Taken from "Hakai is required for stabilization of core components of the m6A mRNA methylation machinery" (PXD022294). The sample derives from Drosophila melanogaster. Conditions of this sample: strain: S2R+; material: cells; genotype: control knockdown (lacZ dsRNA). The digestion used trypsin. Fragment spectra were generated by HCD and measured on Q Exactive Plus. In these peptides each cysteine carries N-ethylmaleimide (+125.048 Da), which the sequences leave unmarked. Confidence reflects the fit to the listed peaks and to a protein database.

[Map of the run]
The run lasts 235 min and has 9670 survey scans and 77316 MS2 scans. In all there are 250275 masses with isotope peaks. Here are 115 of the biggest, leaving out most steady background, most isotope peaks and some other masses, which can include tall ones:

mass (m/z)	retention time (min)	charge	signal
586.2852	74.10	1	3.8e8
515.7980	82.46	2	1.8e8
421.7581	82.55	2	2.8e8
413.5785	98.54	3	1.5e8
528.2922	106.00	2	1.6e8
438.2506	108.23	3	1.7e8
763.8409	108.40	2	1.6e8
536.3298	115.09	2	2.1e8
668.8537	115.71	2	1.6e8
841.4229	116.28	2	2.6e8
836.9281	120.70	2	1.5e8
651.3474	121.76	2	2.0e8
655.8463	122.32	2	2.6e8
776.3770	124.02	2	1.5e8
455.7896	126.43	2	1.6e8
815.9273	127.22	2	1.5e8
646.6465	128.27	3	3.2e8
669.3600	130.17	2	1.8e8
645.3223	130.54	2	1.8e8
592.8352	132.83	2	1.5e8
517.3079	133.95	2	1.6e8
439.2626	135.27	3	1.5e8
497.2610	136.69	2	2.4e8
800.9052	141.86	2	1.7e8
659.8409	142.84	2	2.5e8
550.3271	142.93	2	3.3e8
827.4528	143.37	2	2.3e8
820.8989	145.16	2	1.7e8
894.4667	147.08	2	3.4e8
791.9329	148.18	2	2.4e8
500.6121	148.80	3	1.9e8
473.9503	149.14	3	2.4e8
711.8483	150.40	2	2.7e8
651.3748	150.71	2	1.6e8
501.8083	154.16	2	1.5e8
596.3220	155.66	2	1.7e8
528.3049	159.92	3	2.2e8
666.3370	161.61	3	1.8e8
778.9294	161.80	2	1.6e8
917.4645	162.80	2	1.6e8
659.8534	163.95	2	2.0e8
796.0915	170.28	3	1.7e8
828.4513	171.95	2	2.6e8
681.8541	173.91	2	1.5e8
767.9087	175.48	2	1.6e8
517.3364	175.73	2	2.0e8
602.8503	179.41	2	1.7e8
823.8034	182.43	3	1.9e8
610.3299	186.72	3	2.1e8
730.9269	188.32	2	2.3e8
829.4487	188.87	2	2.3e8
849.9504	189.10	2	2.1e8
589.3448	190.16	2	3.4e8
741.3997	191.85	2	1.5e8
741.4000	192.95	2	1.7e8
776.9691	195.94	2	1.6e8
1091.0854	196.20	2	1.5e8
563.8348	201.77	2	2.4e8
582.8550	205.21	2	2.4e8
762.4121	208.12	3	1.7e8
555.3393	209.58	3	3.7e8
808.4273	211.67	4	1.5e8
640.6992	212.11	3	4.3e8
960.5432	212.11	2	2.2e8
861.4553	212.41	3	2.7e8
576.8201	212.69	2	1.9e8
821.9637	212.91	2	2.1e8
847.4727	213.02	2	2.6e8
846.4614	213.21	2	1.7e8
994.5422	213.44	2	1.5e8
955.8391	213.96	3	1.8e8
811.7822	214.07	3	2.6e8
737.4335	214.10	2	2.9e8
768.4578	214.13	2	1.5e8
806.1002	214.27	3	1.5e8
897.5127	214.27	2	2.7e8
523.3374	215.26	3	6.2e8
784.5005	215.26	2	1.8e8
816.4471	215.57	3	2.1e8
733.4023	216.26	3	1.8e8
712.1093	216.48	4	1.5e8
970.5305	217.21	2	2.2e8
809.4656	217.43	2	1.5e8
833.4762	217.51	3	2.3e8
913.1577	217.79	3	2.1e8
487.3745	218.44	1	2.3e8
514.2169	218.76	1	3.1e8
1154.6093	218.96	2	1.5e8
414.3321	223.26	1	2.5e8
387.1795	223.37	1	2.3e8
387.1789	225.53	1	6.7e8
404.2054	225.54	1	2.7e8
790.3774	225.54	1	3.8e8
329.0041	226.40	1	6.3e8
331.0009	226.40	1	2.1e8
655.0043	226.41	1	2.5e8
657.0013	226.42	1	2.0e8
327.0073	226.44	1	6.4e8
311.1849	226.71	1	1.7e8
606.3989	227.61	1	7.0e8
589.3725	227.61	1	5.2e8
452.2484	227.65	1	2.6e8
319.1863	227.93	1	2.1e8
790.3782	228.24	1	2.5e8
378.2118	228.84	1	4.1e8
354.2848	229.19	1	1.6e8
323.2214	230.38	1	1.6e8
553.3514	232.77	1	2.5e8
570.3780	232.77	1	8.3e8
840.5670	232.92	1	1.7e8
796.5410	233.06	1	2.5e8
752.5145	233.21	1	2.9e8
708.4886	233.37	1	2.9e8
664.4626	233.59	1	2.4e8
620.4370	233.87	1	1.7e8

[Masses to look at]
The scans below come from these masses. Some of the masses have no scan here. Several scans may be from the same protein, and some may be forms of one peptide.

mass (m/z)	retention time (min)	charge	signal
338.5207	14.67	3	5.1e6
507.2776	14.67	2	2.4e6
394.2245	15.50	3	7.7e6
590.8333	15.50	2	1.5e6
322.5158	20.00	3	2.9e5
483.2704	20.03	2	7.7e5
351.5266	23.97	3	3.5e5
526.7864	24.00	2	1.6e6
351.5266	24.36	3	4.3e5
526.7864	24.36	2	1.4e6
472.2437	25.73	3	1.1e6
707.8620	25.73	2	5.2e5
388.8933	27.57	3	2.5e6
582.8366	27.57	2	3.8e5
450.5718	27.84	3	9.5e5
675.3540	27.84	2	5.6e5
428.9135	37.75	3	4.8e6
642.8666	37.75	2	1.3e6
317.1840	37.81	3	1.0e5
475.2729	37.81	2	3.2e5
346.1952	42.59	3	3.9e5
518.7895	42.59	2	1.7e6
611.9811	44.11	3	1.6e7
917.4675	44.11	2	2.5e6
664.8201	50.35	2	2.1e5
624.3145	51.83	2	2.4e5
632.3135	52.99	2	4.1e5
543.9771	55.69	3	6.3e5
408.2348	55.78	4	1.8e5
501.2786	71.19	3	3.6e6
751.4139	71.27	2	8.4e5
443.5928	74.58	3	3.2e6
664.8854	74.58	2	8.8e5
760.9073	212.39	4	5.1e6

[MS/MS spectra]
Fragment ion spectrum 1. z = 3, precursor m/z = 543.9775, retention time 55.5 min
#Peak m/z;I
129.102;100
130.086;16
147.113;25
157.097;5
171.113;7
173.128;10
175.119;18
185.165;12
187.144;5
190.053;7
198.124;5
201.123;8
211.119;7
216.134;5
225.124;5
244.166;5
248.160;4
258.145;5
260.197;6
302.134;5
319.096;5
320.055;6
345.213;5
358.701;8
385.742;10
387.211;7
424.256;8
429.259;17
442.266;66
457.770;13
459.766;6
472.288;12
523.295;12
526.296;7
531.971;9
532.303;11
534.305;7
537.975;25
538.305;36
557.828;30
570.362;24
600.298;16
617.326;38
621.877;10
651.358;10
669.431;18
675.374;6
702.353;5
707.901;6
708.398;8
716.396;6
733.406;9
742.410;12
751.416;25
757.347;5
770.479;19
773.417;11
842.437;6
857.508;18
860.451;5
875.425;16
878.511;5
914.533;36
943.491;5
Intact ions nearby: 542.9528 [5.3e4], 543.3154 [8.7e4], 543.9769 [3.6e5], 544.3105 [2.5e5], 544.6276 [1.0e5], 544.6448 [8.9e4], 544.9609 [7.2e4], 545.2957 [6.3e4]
Assignments:
mz,ion
129.102,y1-H2O
130.086,y1-NH3
147.113,y1
157.097,int(VG)
173.128,int(SL-CO)
198.124,b2-H2O
201.123,int(SL)
216.134,b2
248.160,y2
345.213,y3
358.701,b7++
385.742,y7++
387.211,b8++
424.256,y4-H2O
429.259,y8++
442.266,y4
457.770,y9++
537.975,p-H2O+++
538.305,p-NH3+++
570.362,y5
600.298,b6-NH3
617.326,b6
651.358,y13++
669.431,y6
707.901,y14++
708.398,y14++ iso1
716.396,b7
733.406,b15-H2O++
742.410,b15++
751.416,y15++
770.479,y7
773.417,b8
842.437,b9-H2O
857.508,y8
860.451,b9
914.533,y9
943.491,b10-H2O
Peptide: KSLSSNVGSTVKPPTK
Estimated confidence: near certain, 99%
Source protein: 205 kDa microtubule-associated protein (Map205, P23226)

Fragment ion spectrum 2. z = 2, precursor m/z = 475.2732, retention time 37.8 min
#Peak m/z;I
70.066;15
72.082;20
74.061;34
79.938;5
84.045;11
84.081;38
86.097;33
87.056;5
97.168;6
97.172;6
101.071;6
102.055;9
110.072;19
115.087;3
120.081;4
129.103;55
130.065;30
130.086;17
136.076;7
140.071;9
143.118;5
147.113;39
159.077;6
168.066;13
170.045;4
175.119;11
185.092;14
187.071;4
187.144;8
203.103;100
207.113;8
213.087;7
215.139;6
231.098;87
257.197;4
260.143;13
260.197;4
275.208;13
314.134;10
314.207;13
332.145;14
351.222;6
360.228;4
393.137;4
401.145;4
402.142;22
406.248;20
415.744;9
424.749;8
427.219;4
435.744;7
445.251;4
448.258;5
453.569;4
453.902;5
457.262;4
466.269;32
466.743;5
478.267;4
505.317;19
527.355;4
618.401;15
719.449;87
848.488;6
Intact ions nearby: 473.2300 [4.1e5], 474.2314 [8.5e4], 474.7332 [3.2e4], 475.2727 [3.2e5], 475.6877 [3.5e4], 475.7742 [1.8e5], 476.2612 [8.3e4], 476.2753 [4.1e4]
Assignments:
mz,ion
72.082,imm(V)
74.061,a1
84.045,imm(E-H2O)
84.081,imm(K-NH3)
86.097,imm(L/I)
102.055,imm(E)
129.103,y1-H2O
130.086,y1-NH3
147.113,y1
187.144,int(TL-CO)
203.103,a2
213.087,b2-H2O
215.139,int(TL)
231.098,b2
257.197,y2-H2O
260.143,int(MK)
275.208,y2
314.134,b3-H2O
314.207,int(TLV)
332.145,b3
351.222,y6-H2O++
360.228,y6++
406.248,y3
415.744,y7-H2O++
424.749,y7++
427.219,b4-H2O
445.251,int(TLVM)
466.269,p-H2O++
505.317,y4
618.401,y5
719.449,y6
848.488,y7
Peptide: TETLVMKK
Estimated confidence: near certain, 99%
Source protein: 205 kDa microtubule-associated protein (Map205, P23226)

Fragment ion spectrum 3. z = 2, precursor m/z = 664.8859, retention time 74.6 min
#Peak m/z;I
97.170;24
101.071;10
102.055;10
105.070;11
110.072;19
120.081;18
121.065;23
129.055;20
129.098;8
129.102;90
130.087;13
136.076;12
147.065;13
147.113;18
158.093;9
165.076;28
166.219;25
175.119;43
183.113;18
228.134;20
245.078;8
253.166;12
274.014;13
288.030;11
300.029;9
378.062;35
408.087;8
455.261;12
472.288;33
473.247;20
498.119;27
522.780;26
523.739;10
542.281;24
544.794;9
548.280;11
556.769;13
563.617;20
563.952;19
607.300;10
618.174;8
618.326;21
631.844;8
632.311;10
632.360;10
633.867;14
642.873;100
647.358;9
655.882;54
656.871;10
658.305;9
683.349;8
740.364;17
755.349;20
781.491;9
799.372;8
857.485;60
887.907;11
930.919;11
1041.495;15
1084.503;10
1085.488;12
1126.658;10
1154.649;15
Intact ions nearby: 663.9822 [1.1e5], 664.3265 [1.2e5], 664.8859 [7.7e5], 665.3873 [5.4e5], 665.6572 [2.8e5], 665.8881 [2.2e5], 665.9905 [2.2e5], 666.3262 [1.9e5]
Assignments:
mz,ion
158.093,y1-NH3
175.119,y1
455.261,b4-NH3
472.288,b4
548.280,y5
647.358,y6
655.882,p-H2O++
781.491,b7
857.485,y8
1126.658,y10
1154.649,b11
Peptide: TTLRPLVSTNAR
Estimated confidence: very likely, 90%
Source protein: 205 kDa microtubule-associated protein (Map205, P23226)

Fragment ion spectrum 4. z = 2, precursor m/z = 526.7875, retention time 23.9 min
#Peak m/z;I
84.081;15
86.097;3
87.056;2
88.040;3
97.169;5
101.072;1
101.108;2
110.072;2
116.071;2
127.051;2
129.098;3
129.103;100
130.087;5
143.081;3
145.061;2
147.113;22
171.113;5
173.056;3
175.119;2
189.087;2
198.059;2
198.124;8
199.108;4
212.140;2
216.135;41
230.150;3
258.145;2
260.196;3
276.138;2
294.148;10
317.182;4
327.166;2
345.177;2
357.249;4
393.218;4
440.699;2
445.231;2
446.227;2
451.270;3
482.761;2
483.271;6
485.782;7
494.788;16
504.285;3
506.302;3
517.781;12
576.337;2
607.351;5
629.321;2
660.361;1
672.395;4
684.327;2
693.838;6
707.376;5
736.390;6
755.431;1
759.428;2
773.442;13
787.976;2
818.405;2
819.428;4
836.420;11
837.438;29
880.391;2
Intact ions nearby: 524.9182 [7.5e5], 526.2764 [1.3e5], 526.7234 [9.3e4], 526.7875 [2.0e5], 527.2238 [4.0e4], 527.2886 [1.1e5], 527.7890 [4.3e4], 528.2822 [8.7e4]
Assignments:
mz,ion
84.081,imm(K-NH3)
86.097,imm(L/I)
101.108,imm(K)
129.103,y1-H2O
130.087,y1-NH3
147.113,y1
198.124,b2-H2O
199.108,b2-NH3
216.135,b2
230.150,y2-CH4SO
276.138,y2-H2O
294.148,y2
317.182,b3
393.218,y3
445.231,int(TETL)
446.227,b4
451.270,y8-CH4SO++
483.271,y8++
494.788,p-CH4SO++
506.302,y4
517.781,p-H2O++
607.351,y5
660.361,b6
672.395,y6-CH4SO
736.390,y6
759.428,b7
773.442,y7-CH4SO
819.428,y7-H2O
837.438,y7
Peptide: SKTETLVM(+15.99)K
Estimated confidence: near certain, 99%
Source protein: 205 kDa microtubule-associated protein (Map205, P23226)

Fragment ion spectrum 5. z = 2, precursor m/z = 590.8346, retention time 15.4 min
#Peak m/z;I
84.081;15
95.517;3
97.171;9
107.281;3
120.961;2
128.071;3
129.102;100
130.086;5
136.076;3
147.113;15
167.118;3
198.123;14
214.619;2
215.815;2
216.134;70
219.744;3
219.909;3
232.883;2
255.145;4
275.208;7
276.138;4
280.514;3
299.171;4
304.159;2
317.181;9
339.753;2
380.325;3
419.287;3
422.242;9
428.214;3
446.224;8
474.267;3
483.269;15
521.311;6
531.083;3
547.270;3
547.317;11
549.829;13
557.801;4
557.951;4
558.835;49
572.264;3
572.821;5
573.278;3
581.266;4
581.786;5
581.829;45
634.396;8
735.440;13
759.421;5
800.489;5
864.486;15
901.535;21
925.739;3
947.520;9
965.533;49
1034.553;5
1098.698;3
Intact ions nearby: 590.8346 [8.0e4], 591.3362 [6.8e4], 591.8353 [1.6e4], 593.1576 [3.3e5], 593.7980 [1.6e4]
Compared with scan 4, this peptide measures about 128.09 Da heavier. Recurring here: that scan's b2, b3, b4, b7 and y1. Shifted by that mass: that scan's y2 to 422.242 (y3 here), y3 to 521.311 (y4 here), y4 to 634.396 (y5 here), y5 to 735.440 (y6 here), y6 to 864.486 (y7 here).
Assignments:
mz,ion
84.081,imm(K-NH3)
129.102,y1-H2O
130.086,y1-NH3
147.113,y1
198.123,b2-H2O
216.134,b2
275.208,y2
276.138,int(M(+15.99)K)
299.171,b3-H2O
317.181,b3
422.242,y3
428.214,b4-H2O
446.224,b4
474.267,y8-H2O++
483.269,y8++
521.311,y4
547.270,b5
547.317,y9++
558.835,p-CH4SO++
581.829,p-H2O++
634.396,y5
735.440,y6
759.421,b7
800.489,y7-CH4SO
864.486,y7
901.535,y8-CH4SO
947.520,y8-H2O
965.533,y8
1034.553,b9
Peptide: SKTETLVM(+15.99)KK
Estimated confidence: near certain, 99%
Source protein: 205 kDa microtubule-associated protein (Map205, P23226)

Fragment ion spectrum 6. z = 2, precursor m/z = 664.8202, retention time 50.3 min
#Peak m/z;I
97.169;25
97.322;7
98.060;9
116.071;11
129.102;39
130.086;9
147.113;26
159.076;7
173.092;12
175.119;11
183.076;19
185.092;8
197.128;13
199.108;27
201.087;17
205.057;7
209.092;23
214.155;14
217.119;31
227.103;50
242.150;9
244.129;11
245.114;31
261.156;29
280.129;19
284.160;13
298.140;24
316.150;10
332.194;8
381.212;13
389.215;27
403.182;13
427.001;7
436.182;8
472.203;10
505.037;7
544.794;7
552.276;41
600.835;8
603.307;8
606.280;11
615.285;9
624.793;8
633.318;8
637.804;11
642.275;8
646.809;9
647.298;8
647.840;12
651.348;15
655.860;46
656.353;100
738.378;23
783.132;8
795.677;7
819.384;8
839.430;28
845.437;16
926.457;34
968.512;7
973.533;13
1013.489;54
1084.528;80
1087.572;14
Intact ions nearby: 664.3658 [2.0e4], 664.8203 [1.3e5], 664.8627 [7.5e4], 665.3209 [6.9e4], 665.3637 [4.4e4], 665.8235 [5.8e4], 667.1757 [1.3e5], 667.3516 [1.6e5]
Assignments:
mz,ion
116.071,a1
129.102,y1-H2O
130.086,y1-NH3
147.113,y1
159.076,int(AS)
173.092,int(TA)
217.119,a2
227.103,b2-H2O
244.129,y2-NH3
245.114,b2
261.156,y2
298.140,b3-H2O
316.150,b3
332.194,y3
389.215,y4
403.182,b4
472.203,b5-H2O
552.276,y5
651.348,y6
738.378,y7
839.430,y8
926.457,y9
1013.489,y10
1084.528,y11
Peptide: (+42.01)-TTASSTSVYGANK
Estimated confidence: very likely, 85%
Source protein: 205 kDa microtubule-associated protein (Map205, P23226)

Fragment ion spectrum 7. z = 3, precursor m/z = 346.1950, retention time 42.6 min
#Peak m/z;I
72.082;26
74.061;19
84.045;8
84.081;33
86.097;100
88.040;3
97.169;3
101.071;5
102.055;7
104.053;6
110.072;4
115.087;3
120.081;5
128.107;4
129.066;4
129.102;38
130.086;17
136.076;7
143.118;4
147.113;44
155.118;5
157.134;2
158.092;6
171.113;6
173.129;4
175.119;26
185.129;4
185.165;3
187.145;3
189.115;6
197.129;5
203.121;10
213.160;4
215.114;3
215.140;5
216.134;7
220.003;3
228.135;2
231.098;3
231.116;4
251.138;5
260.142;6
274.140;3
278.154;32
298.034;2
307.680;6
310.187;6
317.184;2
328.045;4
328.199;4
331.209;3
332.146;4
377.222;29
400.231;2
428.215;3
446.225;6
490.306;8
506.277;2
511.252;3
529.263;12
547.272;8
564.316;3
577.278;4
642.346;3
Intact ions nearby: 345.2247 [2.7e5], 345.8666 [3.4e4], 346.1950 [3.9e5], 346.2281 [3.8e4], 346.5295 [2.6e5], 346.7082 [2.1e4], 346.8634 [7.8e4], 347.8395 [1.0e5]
Against scan 4, the neutral mass is about 16.00 Da lighter. The peaks in common include scan 4's b2, b3, b4 and y1. Shifted by that mass: that scan's y2 to 278.154, y3 to 377.222, y4 to 490.306.
Assignments:
mz,ion
72.082,imm(V)
74.061,y1++
84.045,imm(E-H2O)
84.081,imm(K-NH3)
86.097,imm(L/I)
102.055,imm(E)
104.053,imm(M)
129.102,y1-H2O
130.086,y1-NH3
147.113,y1
185.165,int(LV-CO)
187.145,int(TL-CO)
189.115,y3++
197.129,int(TL-H2O)
203.121,int(VM-CO)
213.160,int(LV)
215.140,int(TL)
216.134,b2
231.098,int(TE)
231.116,int(VM)
260.142,y2-H2O
274.140,b5++
278.154,y2
317.184,b3
332.146,int(TET)
377.222,y3
428.215,b4-H2O
446.225,b4
490.306,y4
529.263,b5-H2O
547.272,b5
642.346,b6-H2O
Peptide: SKTETLVMK
Estimated confidence: near certain, 99%
Source protein: 205 kDa microtubule-associated protein (Map205, P23226)

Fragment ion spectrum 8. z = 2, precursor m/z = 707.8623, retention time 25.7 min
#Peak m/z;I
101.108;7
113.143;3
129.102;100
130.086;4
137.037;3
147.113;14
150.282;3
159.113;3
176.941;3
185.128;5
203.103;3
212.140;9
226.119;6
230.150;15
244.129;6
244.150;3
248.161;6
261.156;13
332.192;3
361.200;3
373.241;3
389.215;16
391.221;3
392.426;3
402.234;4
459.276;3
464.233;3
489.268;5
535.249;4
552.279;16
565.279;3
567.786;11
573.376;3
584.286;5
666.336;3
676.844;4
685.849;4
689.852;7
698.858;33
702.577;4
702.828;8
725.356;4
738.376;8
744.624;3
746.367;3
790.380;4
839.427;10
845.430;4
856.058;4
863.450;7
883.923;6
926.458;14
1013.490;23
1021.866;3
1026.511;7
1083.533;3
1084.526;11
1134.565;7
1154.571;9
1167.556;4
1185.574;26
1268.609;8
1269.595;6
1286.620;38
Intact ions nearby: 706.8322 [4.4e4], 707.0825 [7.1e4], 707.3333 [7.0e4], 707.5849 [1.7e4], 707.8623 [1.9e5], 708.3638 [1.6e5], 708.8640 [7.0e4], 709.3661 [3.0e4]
Compared with scan 6, this peptide measures about 86.08 Da heavier. Shared peaks include that scan's y3, y4, y5, y7, y8, y9, y10 and y11. Moved by the same mass: scan 6's b3 to 402.234 (b4 here), b4 to 489.268 (b5 here).
Assignments:
mz,ion
101.108,a1
129.102,y1-H2O
130.086,y1-NH3
147.113,y1
203.103,int(TT)
212.140,b2-H2O
230.150,b2
244.129,y2-NH3
261.156,y2
332.192,y3
389.215,y4
402.234,b4
489.268,b5
535.249,y5-NH3
552.279,y5
584.286,y12-H2O++
698.858,p-H2O++
738.376,y7
746.367,b8-H2O
839.427,y8
845.430,b9-H2O
863.450,b9
926.458,y9
1013.490,y10
1026.511,b10
1083.533,b11
1084.526,y11
1154.571,b12
1167.556,y12-H2O
1185.574,y12
1268.609,b13
1269.595,y13-NH3
1286.620,y13
Peptide: KTTASSTSVYGANK
Estimated confidence: near certain, 99%
Source protein: 205 kDa microtubule-associated protein (Map205, P23226)

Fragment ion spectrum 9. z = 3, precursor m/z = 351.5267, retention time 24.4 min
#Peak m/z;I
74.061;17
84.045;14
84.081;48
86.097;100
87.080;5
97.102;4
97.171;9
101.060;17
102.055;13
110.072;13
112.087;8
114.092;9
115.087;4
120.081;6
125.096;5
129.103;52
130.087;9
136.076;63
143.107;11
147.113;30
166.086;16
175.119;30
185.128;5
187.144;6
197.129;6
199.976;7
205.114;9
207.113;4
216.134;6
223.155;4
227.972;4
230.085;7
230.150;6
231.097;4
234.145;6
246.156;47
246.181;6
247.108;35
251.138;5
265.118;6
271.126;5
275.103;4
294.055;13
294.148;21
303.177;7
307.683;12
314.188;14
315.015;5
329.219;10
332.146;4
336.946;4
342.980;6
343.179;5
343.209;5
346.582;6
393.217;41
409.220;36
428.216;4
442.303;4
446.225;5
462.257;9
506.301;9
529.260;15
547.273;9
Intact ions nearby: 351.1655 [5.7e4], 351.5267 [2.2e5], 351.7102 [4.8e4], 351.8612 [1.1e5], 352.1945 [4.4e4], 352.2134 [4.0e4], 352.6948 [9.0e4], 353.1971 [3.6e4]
The same neutral mass as scan 4, in a different charge state. Recurring here: scan 4's b2, b4, y1, y2, y3 and y4.
Assignments:
mz,ion
74.061,y1++
84.045,imm(E-H2O)
84.081,imm(K-NH3)
86.097,imm(L/I)
102.055,imm(E)
129.103,y1-H2O
130.087,y1-NH3
147.113,y1
216.134,b2
230.150,y2-CH4SO
294.148,y2
329.219,y3-CH4SO
332.146,int(TET)
393.217,y3
428.216,b4-H2O
442.303,y4-CH4SO
446.225,b4
506.301,y4
529.260,b5-H2O
547.273,b5
Peptide: SKTETLVM(+15.99)K
Estimated confidence: near certain, 99%
Source protein: 205 kDa microtubule-associated protein (Map205, P23226)

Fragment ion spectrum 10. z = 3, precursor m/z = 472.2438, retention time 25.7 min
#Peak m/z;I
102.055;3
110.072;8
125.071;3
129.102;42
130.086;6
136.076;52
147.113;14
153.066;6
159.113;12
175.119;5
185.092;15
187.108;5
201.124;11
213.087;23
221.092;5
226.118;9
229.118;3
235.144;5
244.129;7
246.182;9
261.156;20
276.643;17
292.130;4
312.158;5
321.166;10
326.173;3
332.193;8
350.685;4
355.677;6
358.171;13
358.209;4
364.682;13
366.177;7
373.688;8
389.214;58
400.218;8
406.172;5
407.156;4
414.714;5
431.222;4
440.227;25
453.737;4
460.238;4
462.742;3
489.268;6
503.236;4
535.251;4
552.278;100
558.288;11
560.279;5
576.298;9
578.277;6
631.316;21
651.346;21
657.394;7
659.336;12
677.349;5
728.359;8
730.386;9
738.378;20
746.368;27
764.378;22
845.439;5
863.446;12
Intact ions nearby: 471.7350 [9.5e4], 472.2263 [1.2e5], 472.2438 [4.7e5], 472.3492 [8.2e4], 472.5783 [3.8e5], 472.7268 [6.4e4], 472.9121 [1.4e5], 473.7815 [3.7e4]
Same neutral mass as scan 8, at another charge and at about the same time. The peaks in common include that scan's b5, b9, y1, y2, y3, y4, y5 and y7.
Assignments:
mz,ion
129.102,y1-H2O
130.086,y1-NH3
136.076,imm(Y)
147.113,y1
159.113,int(SV-CO)
187.108,int(SV)
221.092,int(YG)
244.129,y2-NH3
261.156,y2
276.643,y5++
292.130,int(YGA)
326.173,y6++
332.193,y3
373.688,b8-H2O++
389.214,y4
406.172,int(YGAN)
489.268,b5
535.251,y5-NH3
552.278,y5
558.288,b6-H2O
576.298,b6
651.346,y6
659.336,b7-H2O
677.349,b7
738.378,y7
746.368,b8-H2O
764.378,b8
845.439,b9-H2O
863.446,b9
Peptide: KTTASSTSVYGANK
Estimated confidence: near certain, 99%
Source protein: 205 kDa microtubule-associated protein (Map205, P23226)

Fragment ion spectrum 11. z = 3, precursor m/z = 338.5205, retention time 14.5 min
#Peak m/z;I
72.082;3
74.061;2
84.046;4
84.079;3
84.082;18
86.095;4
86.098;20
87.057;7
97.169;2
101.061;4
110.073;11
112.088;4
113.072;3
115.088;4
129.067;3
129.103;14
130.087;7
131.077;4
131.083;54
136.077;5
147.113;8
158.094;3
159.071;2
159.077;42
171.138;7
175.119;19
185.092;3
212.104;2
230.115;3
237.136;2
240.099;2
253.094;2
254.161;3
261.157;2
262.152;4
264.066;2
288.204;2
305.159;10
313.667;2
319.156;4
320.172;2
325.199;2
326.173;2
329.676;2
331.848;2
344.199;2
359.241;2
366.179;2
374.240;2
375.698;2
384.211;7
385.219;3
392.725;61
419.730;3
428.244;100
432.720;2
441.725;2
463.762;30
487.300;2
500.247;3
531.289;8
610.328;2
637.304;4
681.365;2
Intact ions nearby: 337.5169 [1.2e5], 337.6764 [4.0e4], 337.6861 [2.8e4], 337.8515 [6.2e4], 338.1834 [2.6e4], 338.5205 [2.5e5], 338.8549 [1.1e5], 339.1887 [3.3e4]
Assignments:
mz,ion
74.061,imm(T)
112.088,imm(R-NH3)
131.083,a2
158.094,y1-NH3
159.077,b2
175.119,y1
185.092,int(PS)
212.104,b3-H2O
230.115,b3
254.161,int(PR)
262.152,y7+++
325.199,int(APR)
344.199,y6++
375.698,b8-H2O++
384.211,y7-NH3++
392.725,y7++
419.730,y8-NH3++
428.244,y8++
463.762,y9++
531.289,y5
610.328,int(PRPSTA)
Peptide: SAAPRPSTAR
Estimated confidence: near certain, 99%
Source protein: 205 kDa microtubule-associated protein (Map205, P23226)

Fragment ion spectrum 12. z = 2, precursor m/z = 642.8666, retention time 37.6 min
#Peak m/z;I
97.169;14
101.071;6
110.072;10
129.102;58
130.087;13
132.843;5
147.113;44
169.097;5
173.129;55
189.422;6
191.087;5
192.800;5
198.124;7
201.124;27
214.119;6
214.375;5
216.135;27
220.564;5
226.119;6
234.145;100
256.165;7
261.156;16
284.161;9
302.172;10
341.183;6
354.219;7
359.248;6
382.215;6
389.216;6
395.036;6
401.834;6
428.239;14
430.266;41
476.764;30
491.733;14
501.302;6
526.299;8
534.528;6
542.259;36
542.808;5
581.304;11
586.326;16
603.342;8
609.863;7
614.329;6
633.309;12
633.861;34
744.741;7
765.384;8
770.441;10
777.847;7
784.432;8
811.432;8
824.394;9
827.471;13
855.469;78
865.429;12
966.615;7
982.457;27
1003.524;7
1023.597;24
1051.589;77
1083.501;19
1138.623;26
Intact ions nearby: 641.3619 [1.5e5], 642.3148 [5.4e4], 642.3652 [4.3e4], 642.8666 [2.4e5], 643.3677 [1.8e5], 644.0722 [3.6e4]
Assignments:
mz,ion
129.102,y1-H2O
130.087,y1-NH3
147.113,y1
169.097,int(PA)
173.129,a2
201.124,b2
216.135,y2-H2O
234.145,y2
284.161,int(PVS)
341.183,b4-H2O
428.239,b9++
430.266,y4
476.764,b10++
501.302,y5
526.299,b11++
542.808,y11++
586.326,y12++
633.861,p-H2O++
770.441,y8
784.432,b8
827.471,a9
855.469,b9
1023.597,a11
1051.589,b11
1138.623,b12
Peptide: LSGTRPATAPVSK
Estimated confidence: near certain, 99%
Source protein: 205 kDa microtubule-associated protein (Map205, P23226)

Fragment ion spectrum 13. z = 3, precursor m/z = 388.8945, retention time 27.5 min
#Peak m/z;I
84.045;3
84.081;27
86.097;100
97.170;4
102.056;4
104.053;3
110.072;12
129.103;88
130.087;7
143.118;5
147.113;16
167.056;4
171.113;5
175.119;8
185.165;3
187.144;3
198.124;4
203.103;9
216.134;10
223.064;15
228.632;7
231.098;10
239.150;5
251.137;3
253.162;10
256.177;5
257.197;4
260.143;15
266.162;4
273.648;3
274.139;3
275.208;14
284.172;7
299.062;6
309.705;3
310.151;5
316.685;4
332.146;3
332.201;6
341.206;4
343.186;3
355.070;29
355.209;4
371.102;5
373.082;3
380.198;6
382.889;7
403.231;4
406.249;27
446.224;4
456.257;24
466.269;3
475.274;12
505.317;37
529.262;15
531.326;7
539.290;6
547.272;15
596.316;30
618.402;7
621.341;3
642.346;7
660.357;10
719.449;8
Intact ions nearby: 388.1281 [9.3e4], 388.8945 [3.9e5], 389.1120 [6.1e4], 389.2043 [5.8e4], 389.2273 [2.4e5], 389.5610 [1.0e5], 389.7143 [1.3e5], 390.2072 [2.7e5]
Against scan 5, the neutral mass is about 15.99 Da lighter. Shared peaks include scan 5's b2, b4, b5, y1 and y2. Moved by the same mass, divided by the ion's charge: scan 5's y3 to 406.249, y4 to 505.317, y5 to 618.402, y6 to 719.449, y8++ to 475.274.
Assignments:
mz,ion
84.045,imm(E-H2O)
84.081,imm(K-NH3)
86.097,imm(L/I)
102.056,imm(E)
104.053,imm(M)
129.103,y1-H2O
130.087,y1-NH3
147.113,y1
198.124,b2-H2O
203.103,int(TE-CO)
216.134,b2
231.098,int(TE)
253.162,y4++
257.197,y2-H2O
260.143,int(MK)
274.139,b5++
275.208,y2
309.705,y5++
332.146,int(TET)
382.889,p-H2O+++
406.249,y3
446.224,b4
466.269,y8-H2O++
475.274,y8++
505.317,y4
529.262,b5-H2O
547.272,b5
618.402,y5
642.346,b6-H2O
660.357,b6
719.449,y6
Peptide: SKTETLVMKK
Estimated confidence: near certain, 99%
Source protein: 205 kDa microtubule-associated protein (Map205, P23226)

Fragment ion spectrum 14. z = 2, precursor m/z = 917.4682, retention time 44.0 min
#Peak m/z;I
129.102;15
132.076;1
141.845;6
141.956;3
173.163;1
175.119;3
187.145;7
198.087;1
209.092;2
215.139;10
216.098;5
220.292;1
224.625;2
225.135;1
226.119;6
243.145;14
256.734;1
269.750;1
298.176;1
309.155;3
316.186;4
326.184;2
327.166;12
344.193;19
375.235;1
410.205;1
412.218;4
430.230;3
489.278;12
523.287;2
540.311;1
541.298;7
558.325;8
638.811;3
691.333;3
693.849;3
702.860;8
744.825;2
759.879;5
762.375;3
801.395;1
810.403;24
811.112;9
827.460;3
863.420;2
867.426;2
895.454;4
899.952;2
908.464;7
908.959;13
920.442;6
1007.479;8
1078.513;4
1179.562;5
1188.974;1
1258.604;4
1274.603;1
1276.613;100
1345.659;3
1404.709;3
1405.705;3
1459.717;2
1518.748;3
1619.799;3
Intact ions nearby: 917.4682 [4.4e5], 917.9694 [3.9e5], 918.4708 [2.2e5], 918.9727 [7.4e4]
Assignments:
mz,ion
175.119,y1
187.145,a2
198.087,int(TN-H2O)
215.139,b2
216.098,int(TN)
243.145,int(NK)
298.176,b3-H2O
316.186,b3
326.184,int(TNK-H2O)
344.193,int(TNK)
375.235,y3
412.218,b4-H2O
430.230,b4
489.278,y4
540.311,b5-H2O
541.298,b5-NH3
558.325,b5
638.811,y13++
691.333,y6
693.849,y14-H2O++
702.860,y14++
759.879,y15++
762.375,y7
801.395,y16-H2O++
810.403,y16++
827.460,b8
863.420,y8
908.464,p-H2O++
908.959,p-NH3++
920.442,y9
1007.479,y10
1078.513,y11
1179.562,y12
1258.604,y13-H2O
1276.613,y13
1345.659,b14
1404.709,y14
1405.705,y14 iso1
1518.748,y15
1619.799,y16
Peptide: TITNKPTASGTASDNVTR
Estimated confidence: near certain, 99%
Source protein: 205 kDa microtubule-associated protein (Map205, P23226)

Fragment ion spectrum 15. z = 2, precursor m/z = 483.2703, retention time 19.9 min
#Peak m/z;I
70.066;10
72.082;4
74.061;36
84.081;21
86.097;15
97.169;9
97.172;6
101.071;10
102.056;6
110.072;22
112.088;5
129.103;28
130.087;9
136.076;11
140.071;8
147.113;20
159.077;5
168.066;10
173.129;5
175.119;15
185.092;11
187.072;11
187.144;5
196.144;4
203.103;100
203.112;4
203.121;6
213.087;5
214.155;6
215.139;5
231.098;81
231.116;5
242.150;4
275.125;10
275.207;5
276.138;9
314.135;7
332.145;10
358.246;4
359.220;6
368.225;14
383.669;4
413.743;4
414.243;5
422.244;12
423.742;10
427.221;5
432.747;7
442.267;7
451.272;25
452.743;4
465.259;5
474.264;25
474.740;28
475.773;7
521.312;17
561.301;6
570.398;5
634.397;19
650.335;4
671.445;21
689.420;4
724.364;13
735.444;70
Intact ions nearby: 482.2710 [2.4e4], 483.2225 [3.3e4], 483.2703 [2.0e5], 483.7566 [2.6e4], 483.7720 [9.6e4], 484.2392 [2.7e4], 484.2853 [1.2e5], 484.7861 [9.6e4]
Against scan 2, the neutral mass is about 15.99 Da heavier. Shared peaks include that scan's b2, b3, y1 and y2. Shifted by that mass, divided by the ion's charge: scan 2's y3 to 422.244, y4 to 521.312, y5 to 634.397, y6 to 735.444, y6++ to 368.225.
Assignments:
mz,ion
72.082,imm(V)
74.061,a1
84.081,imm(K-NH3)
86.097,imm(L/I)
102.056,imm(E)
129.103,y1-H2O
130.087,y1-NH3
147.113,y1
187.144,int(TL-CO)
203.103,a2
213.087,b2-H2O
215.139,int(TL)
231.098,b2
275.207,y2
276.138,int(M(+15.99)K)
314.135,b3-H2O
332.145,b3
358.246,y3-CH4SO
359.220,y6-H2O++
368.225,y6++
422.244,y3
423.742,y7-H2O++
427.221,b4-H2O
432.747,y7++
451.272,p-CH4SO++
474.264,p-H2O++
521.312,y4
570.398,y5-CH4SO
634.397,y5
671.445,y6-CH4SO
735.444,y6
Peptide: TETLVM(+15.99)KK
Estimated confidence: near certain, 99%
Source protein: 205 kDa microtubule-associated protein (Map205, P23226)

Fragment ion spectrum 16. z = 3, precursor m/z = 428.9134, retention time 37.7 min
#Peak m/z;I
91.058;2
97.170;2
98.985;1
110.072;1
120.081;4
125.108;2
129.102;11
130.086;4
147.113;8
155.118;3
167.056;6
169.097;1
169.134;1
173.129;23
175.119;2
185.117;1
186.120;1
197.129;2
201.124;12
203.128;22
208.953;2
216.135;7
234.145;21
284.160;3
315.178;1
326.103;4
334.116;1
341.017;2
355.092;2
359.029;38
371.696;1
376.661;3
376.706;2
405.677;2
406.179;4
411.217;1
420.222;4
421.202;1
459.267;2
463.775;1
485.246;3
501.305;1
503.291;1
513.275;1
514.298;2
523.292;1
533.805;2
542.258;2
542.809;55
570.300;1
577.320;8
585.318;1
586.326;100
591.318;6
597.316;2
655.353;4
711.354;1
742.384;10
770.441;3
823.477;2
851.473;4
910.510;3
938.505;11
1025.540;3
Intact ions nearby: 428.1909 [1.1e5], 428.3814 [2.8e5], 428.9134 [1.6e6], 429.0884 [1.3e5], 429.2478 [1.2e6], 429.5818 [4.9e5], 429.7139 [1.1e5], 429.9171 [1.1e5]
Same neutral mass as scan 12, in a different charge state and at about the same time. Recurring here: scan 12's b2, y1, y2, y5, y8, y11++ and y12++.
Assignments:
mz,ion
129.102,y1-H2O
130.086,y1-NH3
147.113,y1
169.097,int(PA)
169.134,int(PV-CO)
173.129,a2
197.129,int(PV)
201.124,b2
216.135,y2-H2O
234.145,y2
284.160,int(PVS)
315.178,int(GTR)
463.775,y9++
501.305,y5
514.298,y10++
533.805,y11-H2O++
542.809,y11++
577.320,y12-H2O++
586.326,y12++
770.441,y8
Peptide: LSGTRPATAPVSK
Estimated confidence: near certain, 99%
Source protein: 205 kDa microtubule-associated protein (Map205, P23226)

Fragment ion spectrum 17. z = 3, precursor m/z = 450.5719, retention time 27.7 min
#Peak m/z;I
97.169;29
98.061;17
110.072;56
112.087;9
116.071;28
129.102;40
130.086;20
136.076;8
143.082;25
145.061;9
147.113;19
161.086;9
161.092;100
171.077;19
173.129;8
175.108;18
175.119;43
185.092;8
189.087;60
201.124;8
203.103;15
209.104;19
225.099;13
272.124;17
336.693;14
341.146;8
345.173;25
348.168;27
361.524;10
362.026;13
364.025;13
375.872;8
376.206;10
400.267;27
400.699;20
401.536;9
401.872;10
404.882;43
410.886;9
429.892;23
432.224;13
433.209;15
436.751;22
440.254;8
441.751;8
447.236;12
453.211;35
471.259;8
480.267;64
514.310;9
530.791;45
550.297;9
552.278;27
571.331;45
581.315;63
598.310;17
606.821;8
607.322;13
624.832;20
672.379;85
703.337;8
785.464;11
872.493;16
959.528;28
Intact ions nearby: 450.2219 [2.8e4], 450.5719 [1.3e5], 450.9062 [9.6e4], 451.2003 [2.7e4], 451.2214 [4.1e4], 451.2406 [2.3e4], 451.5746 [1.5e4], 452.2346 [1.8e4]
Assignments:
mz,ion
112.087,imm(R-NH3)
129.102,y1-H2O
130.086,y1-NH3
147.113,y1
161.092,a2
171.077,b2-H2O
173.129,int(SL-CO)
175.108,int(TT-CO)
185.092,int(TT-H2O)
189.087,b2
201.124,int(SL)
203.103,int(TT)
272.124,b3-H2O
336.693,y6++
400.267,y3
436.751,y8++
471.259,y9-H2O++
480.267,y9++
514.310,y4
530.791,y10++
571.331,y5
581.315,y11++
624.832,y12++
672.379,y6
785.464,y7
872.493,y8
959.528,y9
Peptide: TSTTSSLTGNPRK
Estimated confidence: near certain, 99%
Source protein: 205 kDa microtubule-associated protein (Map205, P23226)

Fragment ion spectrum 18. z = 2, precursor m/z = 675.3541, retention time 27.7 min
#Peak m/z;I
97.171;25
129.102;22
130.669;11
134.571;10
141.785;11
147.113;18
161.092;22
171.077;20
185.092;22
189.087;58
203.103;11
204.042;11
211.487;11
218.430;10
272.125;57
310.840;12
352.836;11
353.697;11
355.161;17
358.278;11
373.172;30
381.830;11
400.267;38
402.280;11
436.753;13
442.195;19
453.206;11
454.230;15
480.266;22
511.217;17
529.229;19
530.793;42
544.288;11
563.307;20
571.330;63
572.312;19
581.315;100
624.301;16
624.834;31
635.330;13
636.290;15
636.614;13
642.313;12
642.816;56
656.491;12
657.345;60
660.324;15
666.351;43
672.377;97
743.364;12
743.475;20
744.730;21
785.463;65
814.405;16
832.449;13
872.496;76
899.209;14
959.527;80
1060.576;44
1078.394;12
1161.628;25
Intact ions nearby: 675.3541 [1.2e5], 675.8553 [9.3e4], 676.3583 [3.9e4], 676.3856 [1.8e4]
The same neutral mass as scan 17, at another charge and at about the same time. Shared peaks include that scan's y7, y8, y8++, y9, y9++, y10++, y11++ and y12++.
Assignments:
mz,ion
129.102,y1-H2O
147.113,y1
161.092,a2
171.077,b2-H2O
185.092,int(TT-H2O)
189.087,b2
203.103,int(TT)
272.125,b3-H2O
373.172,b4-H2O
400.267,y3
436.753,y8++
480.266,y9++
530.793,y10++
571.330,y5
572.312,y11-H2O++
581.315,y11++
624.834,y12++
660.324,b7-H2O
666.351,p-H2O++
672.377,y6
785.463,y7
872.496,y8
959.527,y9
1060.576,y10
1161.628,y11
Peptide: TSTTSSLTGNPRK
Estimated confidence: near certain, 99%
Source protein: 205 kDa microtubule-associated protein (Map205, P23226)

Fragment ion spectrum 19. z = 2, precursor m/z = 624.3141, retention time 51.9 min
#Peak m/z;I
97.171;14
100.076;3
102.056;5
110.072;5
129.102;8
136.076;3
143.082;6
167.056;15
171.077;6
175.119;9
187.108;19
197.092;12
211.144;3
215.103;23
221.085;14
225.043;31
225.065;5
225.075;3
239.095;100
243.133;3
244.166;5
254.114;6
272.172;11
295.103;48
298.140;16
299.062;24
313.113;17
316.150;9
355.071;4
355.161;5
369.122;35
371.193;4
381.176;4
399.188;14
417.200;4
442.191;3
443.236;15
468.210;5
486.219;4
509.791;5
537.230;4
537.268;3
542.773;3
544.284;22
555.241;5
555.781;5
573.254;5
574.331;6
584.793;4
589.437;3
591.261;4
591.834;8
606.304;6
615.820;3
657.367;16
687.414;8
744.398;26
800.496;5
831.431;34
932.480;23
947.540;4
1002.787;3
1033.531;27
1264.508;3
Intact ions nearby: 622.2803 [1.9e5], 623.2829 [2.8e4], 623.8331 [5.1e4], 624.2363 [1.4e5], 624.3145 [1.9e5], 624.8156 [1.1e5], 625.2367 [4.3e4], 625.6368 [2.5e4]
Assignments:
mz,ion
100.076,a1
175.119,y1
187.108,a2
197.092,b2-H2O
215.103,b2
272.172,y2
298.140,b3-H2O
316.150,b3
399.188,b4-H2O
417.200,b4
443.236,y4
486.219,b5-H2O
544.284,y5
573.254,b6-H2O
591.261,b6
657.367,y6
744.398,y7
831.431,y8
932.480,y9
1033.531,y10
Peptide: (+26.02)-TSTTSSLTGNPR
Estimated confidence: very likely, 85%
Source protein: 205 kDa microtubule-associated protein (Map205, P23226)

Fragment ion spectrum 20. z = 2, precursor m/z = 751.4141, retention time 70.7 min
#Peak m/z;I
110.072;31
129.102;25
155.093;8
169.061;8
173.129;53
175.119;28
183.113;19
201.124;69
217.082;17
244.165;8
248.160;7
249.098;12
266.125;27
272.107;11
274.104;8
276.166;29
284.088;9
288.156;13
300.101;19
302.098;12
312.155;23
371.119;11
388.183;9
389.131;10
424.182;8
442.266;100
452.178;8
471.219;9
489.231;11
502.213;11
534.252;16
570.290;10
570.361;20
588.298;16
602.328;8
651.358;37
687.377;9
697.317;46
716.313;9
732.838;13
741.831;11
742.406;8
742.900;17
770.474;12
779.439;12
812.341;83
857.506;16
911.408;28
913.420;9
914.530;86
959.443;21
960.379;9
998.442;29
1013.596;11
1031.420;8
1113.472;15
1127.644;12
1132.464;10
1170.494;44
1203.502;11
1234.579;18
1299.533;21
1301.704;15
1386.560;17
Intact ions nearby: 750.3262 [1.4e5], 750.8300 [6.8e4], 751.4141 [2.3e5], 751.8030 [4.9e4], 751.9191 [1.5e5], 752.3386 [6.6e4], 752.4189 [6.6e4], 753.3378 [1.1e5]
Compared with scan 1, this peptide measures about 128.10 Da lighter. Shared peaks include that scan's y2, y4, y5, y7, y8, y9 and y13++. Moved by the same mass: that scan's b6 to 489.231 (b5 here), b7 to 588.298 (b6 here).
Assignments:
mz,ion
129.102,y1-H2O
173.129,a2
183.113,b2-H2O
201.124,b2
248.160,y2
288.156,b3
388.183,int(SSNV)
442.266,y4
471.219,b5-H2O
489.231,b5
570.290,b6-H2O
570.361,y5
588.298,b6
651.358,y13++
742.406,p-H2O++
742.900,p-NH3++
770.474,y7
857.506,y8
914.530,y9
1013.596,y10
1127.644,y11
1301.704,y13
Peptide: SLSSNVGSTVKPPTK
Estimated confidence: near certain, 99%
Source protein: 205 kDa microtubule-associated protein (Map205, P23226)

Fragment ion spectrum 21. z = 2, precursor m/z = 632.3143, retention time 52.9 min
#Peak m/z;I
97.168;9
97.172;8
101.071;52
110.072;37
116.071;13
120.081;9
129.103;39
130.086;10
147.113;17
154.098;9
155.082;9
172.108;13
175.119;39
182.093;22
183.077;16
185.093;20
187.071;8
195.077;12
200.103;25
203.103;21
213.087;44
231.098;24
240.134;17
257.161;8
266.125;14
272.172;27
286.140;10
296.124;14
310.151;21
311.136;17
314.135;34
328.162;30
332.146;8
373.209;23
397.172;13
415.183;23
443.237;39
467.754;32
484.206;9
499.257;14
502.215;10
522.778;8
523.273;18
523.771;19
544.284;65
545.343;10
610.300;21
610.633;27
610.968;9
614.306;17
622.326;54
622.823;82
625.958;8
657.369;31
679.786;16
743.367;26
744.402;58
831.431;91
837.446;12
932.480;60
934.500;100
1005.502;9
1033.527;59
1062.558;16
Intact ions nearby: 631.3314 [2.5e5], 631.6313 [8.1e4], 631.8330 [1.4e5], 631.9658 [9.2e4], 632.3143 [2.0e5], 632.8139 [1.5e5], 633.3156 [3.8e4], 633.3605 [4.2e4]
Relative to scan 19, the neutral mass is about 16.00 Da heavier. Shared peaks include scan 19's y2, y4, y5, y6, y7, y8, y9 and y10. Moved by the same mass: that scan's b2 to 231.098, b3 to 332.146.
Assignments:
mz,ion
116.071,a1
175.119,y1
203.103,a2
213.087,b2-H2O
231.098,b2
272.172,y2
314.135,b3-H2O
332.146,b3
415.183,b4-H2O
443.237,y4
502.215,b5-H2O
544.284,y5
657.369,y6
744.402,y7
831.431,y8
932.480,y9
1033.527,y10
Peptide: (+42.01)-TSTTSSLTGNPR
Estimated confidence: very likely, 85%
Source protein: 205 kDa microtubule-associated protein (Map205, P23226)

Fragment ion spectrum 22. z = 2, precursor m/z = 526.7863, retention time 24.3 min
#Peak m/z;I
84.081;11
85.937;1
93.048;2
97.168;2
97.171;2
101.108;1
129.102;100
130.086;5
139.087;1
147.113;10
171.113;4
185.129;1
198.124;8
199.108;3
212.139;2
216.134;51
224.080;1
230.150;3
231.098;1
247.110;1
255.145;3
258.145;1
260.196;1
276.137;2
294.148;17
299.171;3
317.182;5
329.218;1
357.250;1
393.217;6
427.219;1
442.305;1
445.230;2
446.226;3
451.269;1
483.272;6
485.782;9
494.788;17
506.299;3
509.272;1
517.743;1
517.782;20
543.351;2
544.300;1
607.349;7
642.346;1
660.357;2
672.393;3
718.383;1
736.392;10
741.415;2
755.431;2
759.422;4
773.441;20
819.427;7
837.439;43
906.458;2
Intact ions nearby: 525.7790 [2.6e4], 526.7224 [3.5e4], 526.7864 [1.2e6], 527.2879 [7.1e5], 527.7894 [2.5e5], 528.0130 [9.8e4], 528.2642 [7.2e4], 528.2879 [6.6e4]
The same neutral mass as scan 9, in a different charge state and at about the same time. Shared peaks include scan 9's b2, b4, y1, y2, y3 and y4.
Assignments:
mz,ion
84.081,imm(K-NH3)
101.108,imm(K)
129.102,y1-H2O
130.086,y1-NH3
147.113,y1
198.124,b2-H2O
199.108,b2-NH3
216.134,b2
230.150,y2-CH4SO
231.098,int(TE)
247.110,int(VM(+15.99))
276.137,y2-H2O
294.148,y2
299.171,b3-H2O
317.182,b3
329.218,y3-CH4SO
393.217,y3
442.305,y4-CH4SO
445.230,int(TETL)
446.226,b4
451.269,y8-CH4SO++
483.272,y8++
494.788,p-CH4SO++
506.299,y4
517.782,p-H2O++
543.351,y5-CH4SO
607.349,y5
642.346,b6-H2O
660.357,b6
672.393,y6-CH4SO
718.383,y6-H2O
736.392,y6
741.415,b7-H2O
759.422,b7
773.441,y7-CH4SO
819.427,y7-H2O
837.439,y7
906.458,b8
Peptide: SKTETLVM(+15.99)K
Estimated confidence: near certain, 99%
Source protein: 205 kDa microtubule-associated protein (Map205, P23226)

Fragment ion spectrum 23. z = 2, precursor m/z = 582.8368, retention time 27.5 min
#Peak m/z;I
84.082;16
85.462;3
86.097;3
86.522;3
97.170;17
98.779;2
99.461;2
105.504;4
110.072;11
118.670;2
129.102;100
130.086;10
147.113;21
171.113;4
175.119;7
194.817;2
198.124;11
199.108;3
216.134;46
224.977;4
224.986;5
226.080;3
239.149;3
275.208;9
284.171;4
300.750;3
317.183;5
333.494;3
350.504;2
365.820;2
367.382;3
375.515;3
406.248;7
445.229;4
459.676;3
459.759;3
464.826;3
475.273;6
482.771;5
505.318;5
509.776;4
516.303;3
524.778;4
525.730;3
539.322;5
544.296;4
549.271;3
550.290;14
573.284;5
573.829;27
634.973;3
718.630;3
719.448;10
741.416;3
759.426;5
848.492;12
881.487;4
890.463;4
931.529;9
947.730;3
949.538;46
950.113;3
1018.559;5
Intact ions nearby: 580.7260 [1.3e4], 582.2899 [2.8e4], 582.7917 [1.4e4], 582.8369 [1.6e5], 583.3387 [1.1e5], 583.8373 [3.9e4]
Same neutral mass as scan 13, at another charge and at about the same time. Recurring here: that scan's b2, y1, y2, y3, y4, y6 and y8++.
Assignments:
mz,ion
84.082,imm(K-NH3)
86.097,imm(L/I)
129.102,y1-H2O
130.086,y1-NH3
147.113,y1
198.124,b2-H2O
199.108,b2-NH3
216.134,b2
275.208,y2
317.183,b3
406.248,y3
445.229,int(TETL)
475.273,y8++
505.318,y4
539.322,y9++
573.829,p-H2O++
719.448,y6
741.416,b7-H2O
759.426,b7
848.492,y7
890.463,b8
931.529,y8-H2O
949.538,y8
1018.559,b9
Peptide: SKTETLVMKK
Estimated confidence: near certain, 99%
Source protein: 205 kDa microtubule-associated protein (Map205, P23226)

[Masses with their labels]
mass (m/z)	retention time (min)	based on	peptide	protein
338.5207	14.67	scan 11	SAAPRPSTAR	Map205
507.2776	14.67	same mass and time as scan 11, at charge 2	SAAPRPSTAR	Map205
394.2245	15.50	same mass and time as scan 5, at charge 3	SKTETLVM(+15.99)KK	Map205
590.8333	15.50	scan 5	SKTETLVM(+15.99)KK	Map205
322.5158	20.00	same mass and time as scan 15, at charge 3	TETLVM(+15.99)KK	Map205
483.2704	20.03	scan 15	TETLVM(+15.99)KK	Map205
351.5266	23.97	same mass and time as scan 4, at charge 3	SKTETLVM(+15.99)K	Map205
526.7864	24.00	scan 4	SKTETLVM(+15.99)K	Map205
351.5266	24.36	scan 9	SKTETLVM(+15.99)K	Map205
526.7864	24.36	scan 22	SKTETLVM(+15.99)K	Map205
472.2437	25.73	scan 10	KTTASSTSVYGANK	Map205
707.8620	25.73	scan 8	KTTASSTSVYGANK	Map205
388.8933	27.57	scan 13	SKTETLVMKK	Map205
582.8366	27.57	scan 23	SKTETLVMKK	Map205
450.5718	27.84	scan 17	TSTTSSLTGNPRK	Map205
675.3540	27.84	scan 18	TSTTSSLTGNPRK	Map205
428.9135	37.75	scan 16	LSGTRPATAPVSK	Map205
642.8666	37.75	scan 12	LSGTRPATAPVSK	Map205
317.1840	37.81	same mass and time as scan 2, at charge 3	TETLVMKK	Map205
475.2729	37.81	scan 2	TETLVMKK	Map205
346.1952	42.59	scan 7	SKTETLVMK	Map205
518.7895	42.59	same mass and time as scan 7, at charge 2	SKTETLVMK	Map205
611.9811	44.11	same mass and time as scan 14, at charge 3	TITNKPTASGTASDNVTR	Map205
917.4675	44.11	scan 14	TITNKPTASGTASDNVTR	Map205
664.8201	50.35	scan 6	(+42.01)-TTASSTSVYGANK	Map205
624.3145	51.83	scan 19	(+26.02)-TSTTSSLTGNPR	Map205
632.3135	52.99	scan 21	(+42.01)-TSTTSSLTGNPR	Map205
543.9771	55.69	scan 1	KSLSSNVGSTVKPPTK	Map205
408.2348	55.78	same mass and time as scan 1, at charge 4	KSLSSNVGSTVKPPTK	Map205
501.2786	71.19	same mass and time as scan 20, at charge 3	SLSSNVGSTVKPPTK	Map205
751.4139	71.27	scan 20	SLSSNVGSTVKPPTK	Map205
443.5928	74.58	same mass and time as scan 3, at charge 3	TTLRPLVSTNAR	Map205
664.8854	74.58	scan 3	TTLRPLVSTNAR	Map205
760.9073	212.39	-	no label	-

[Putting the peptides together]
- Scans 1, 2, 3, 4, 5, 6, 7, 8, 9, 10, 11, 12, 13, 14, 15, 16, 17, 18, 19, 20, 21, 22 and 23: 13 peptides of 205 kDa microtubule-associated protein (Map205, P23226). These scans cover residues 817-849, 861-901 and 908-937 of its 1185 residues.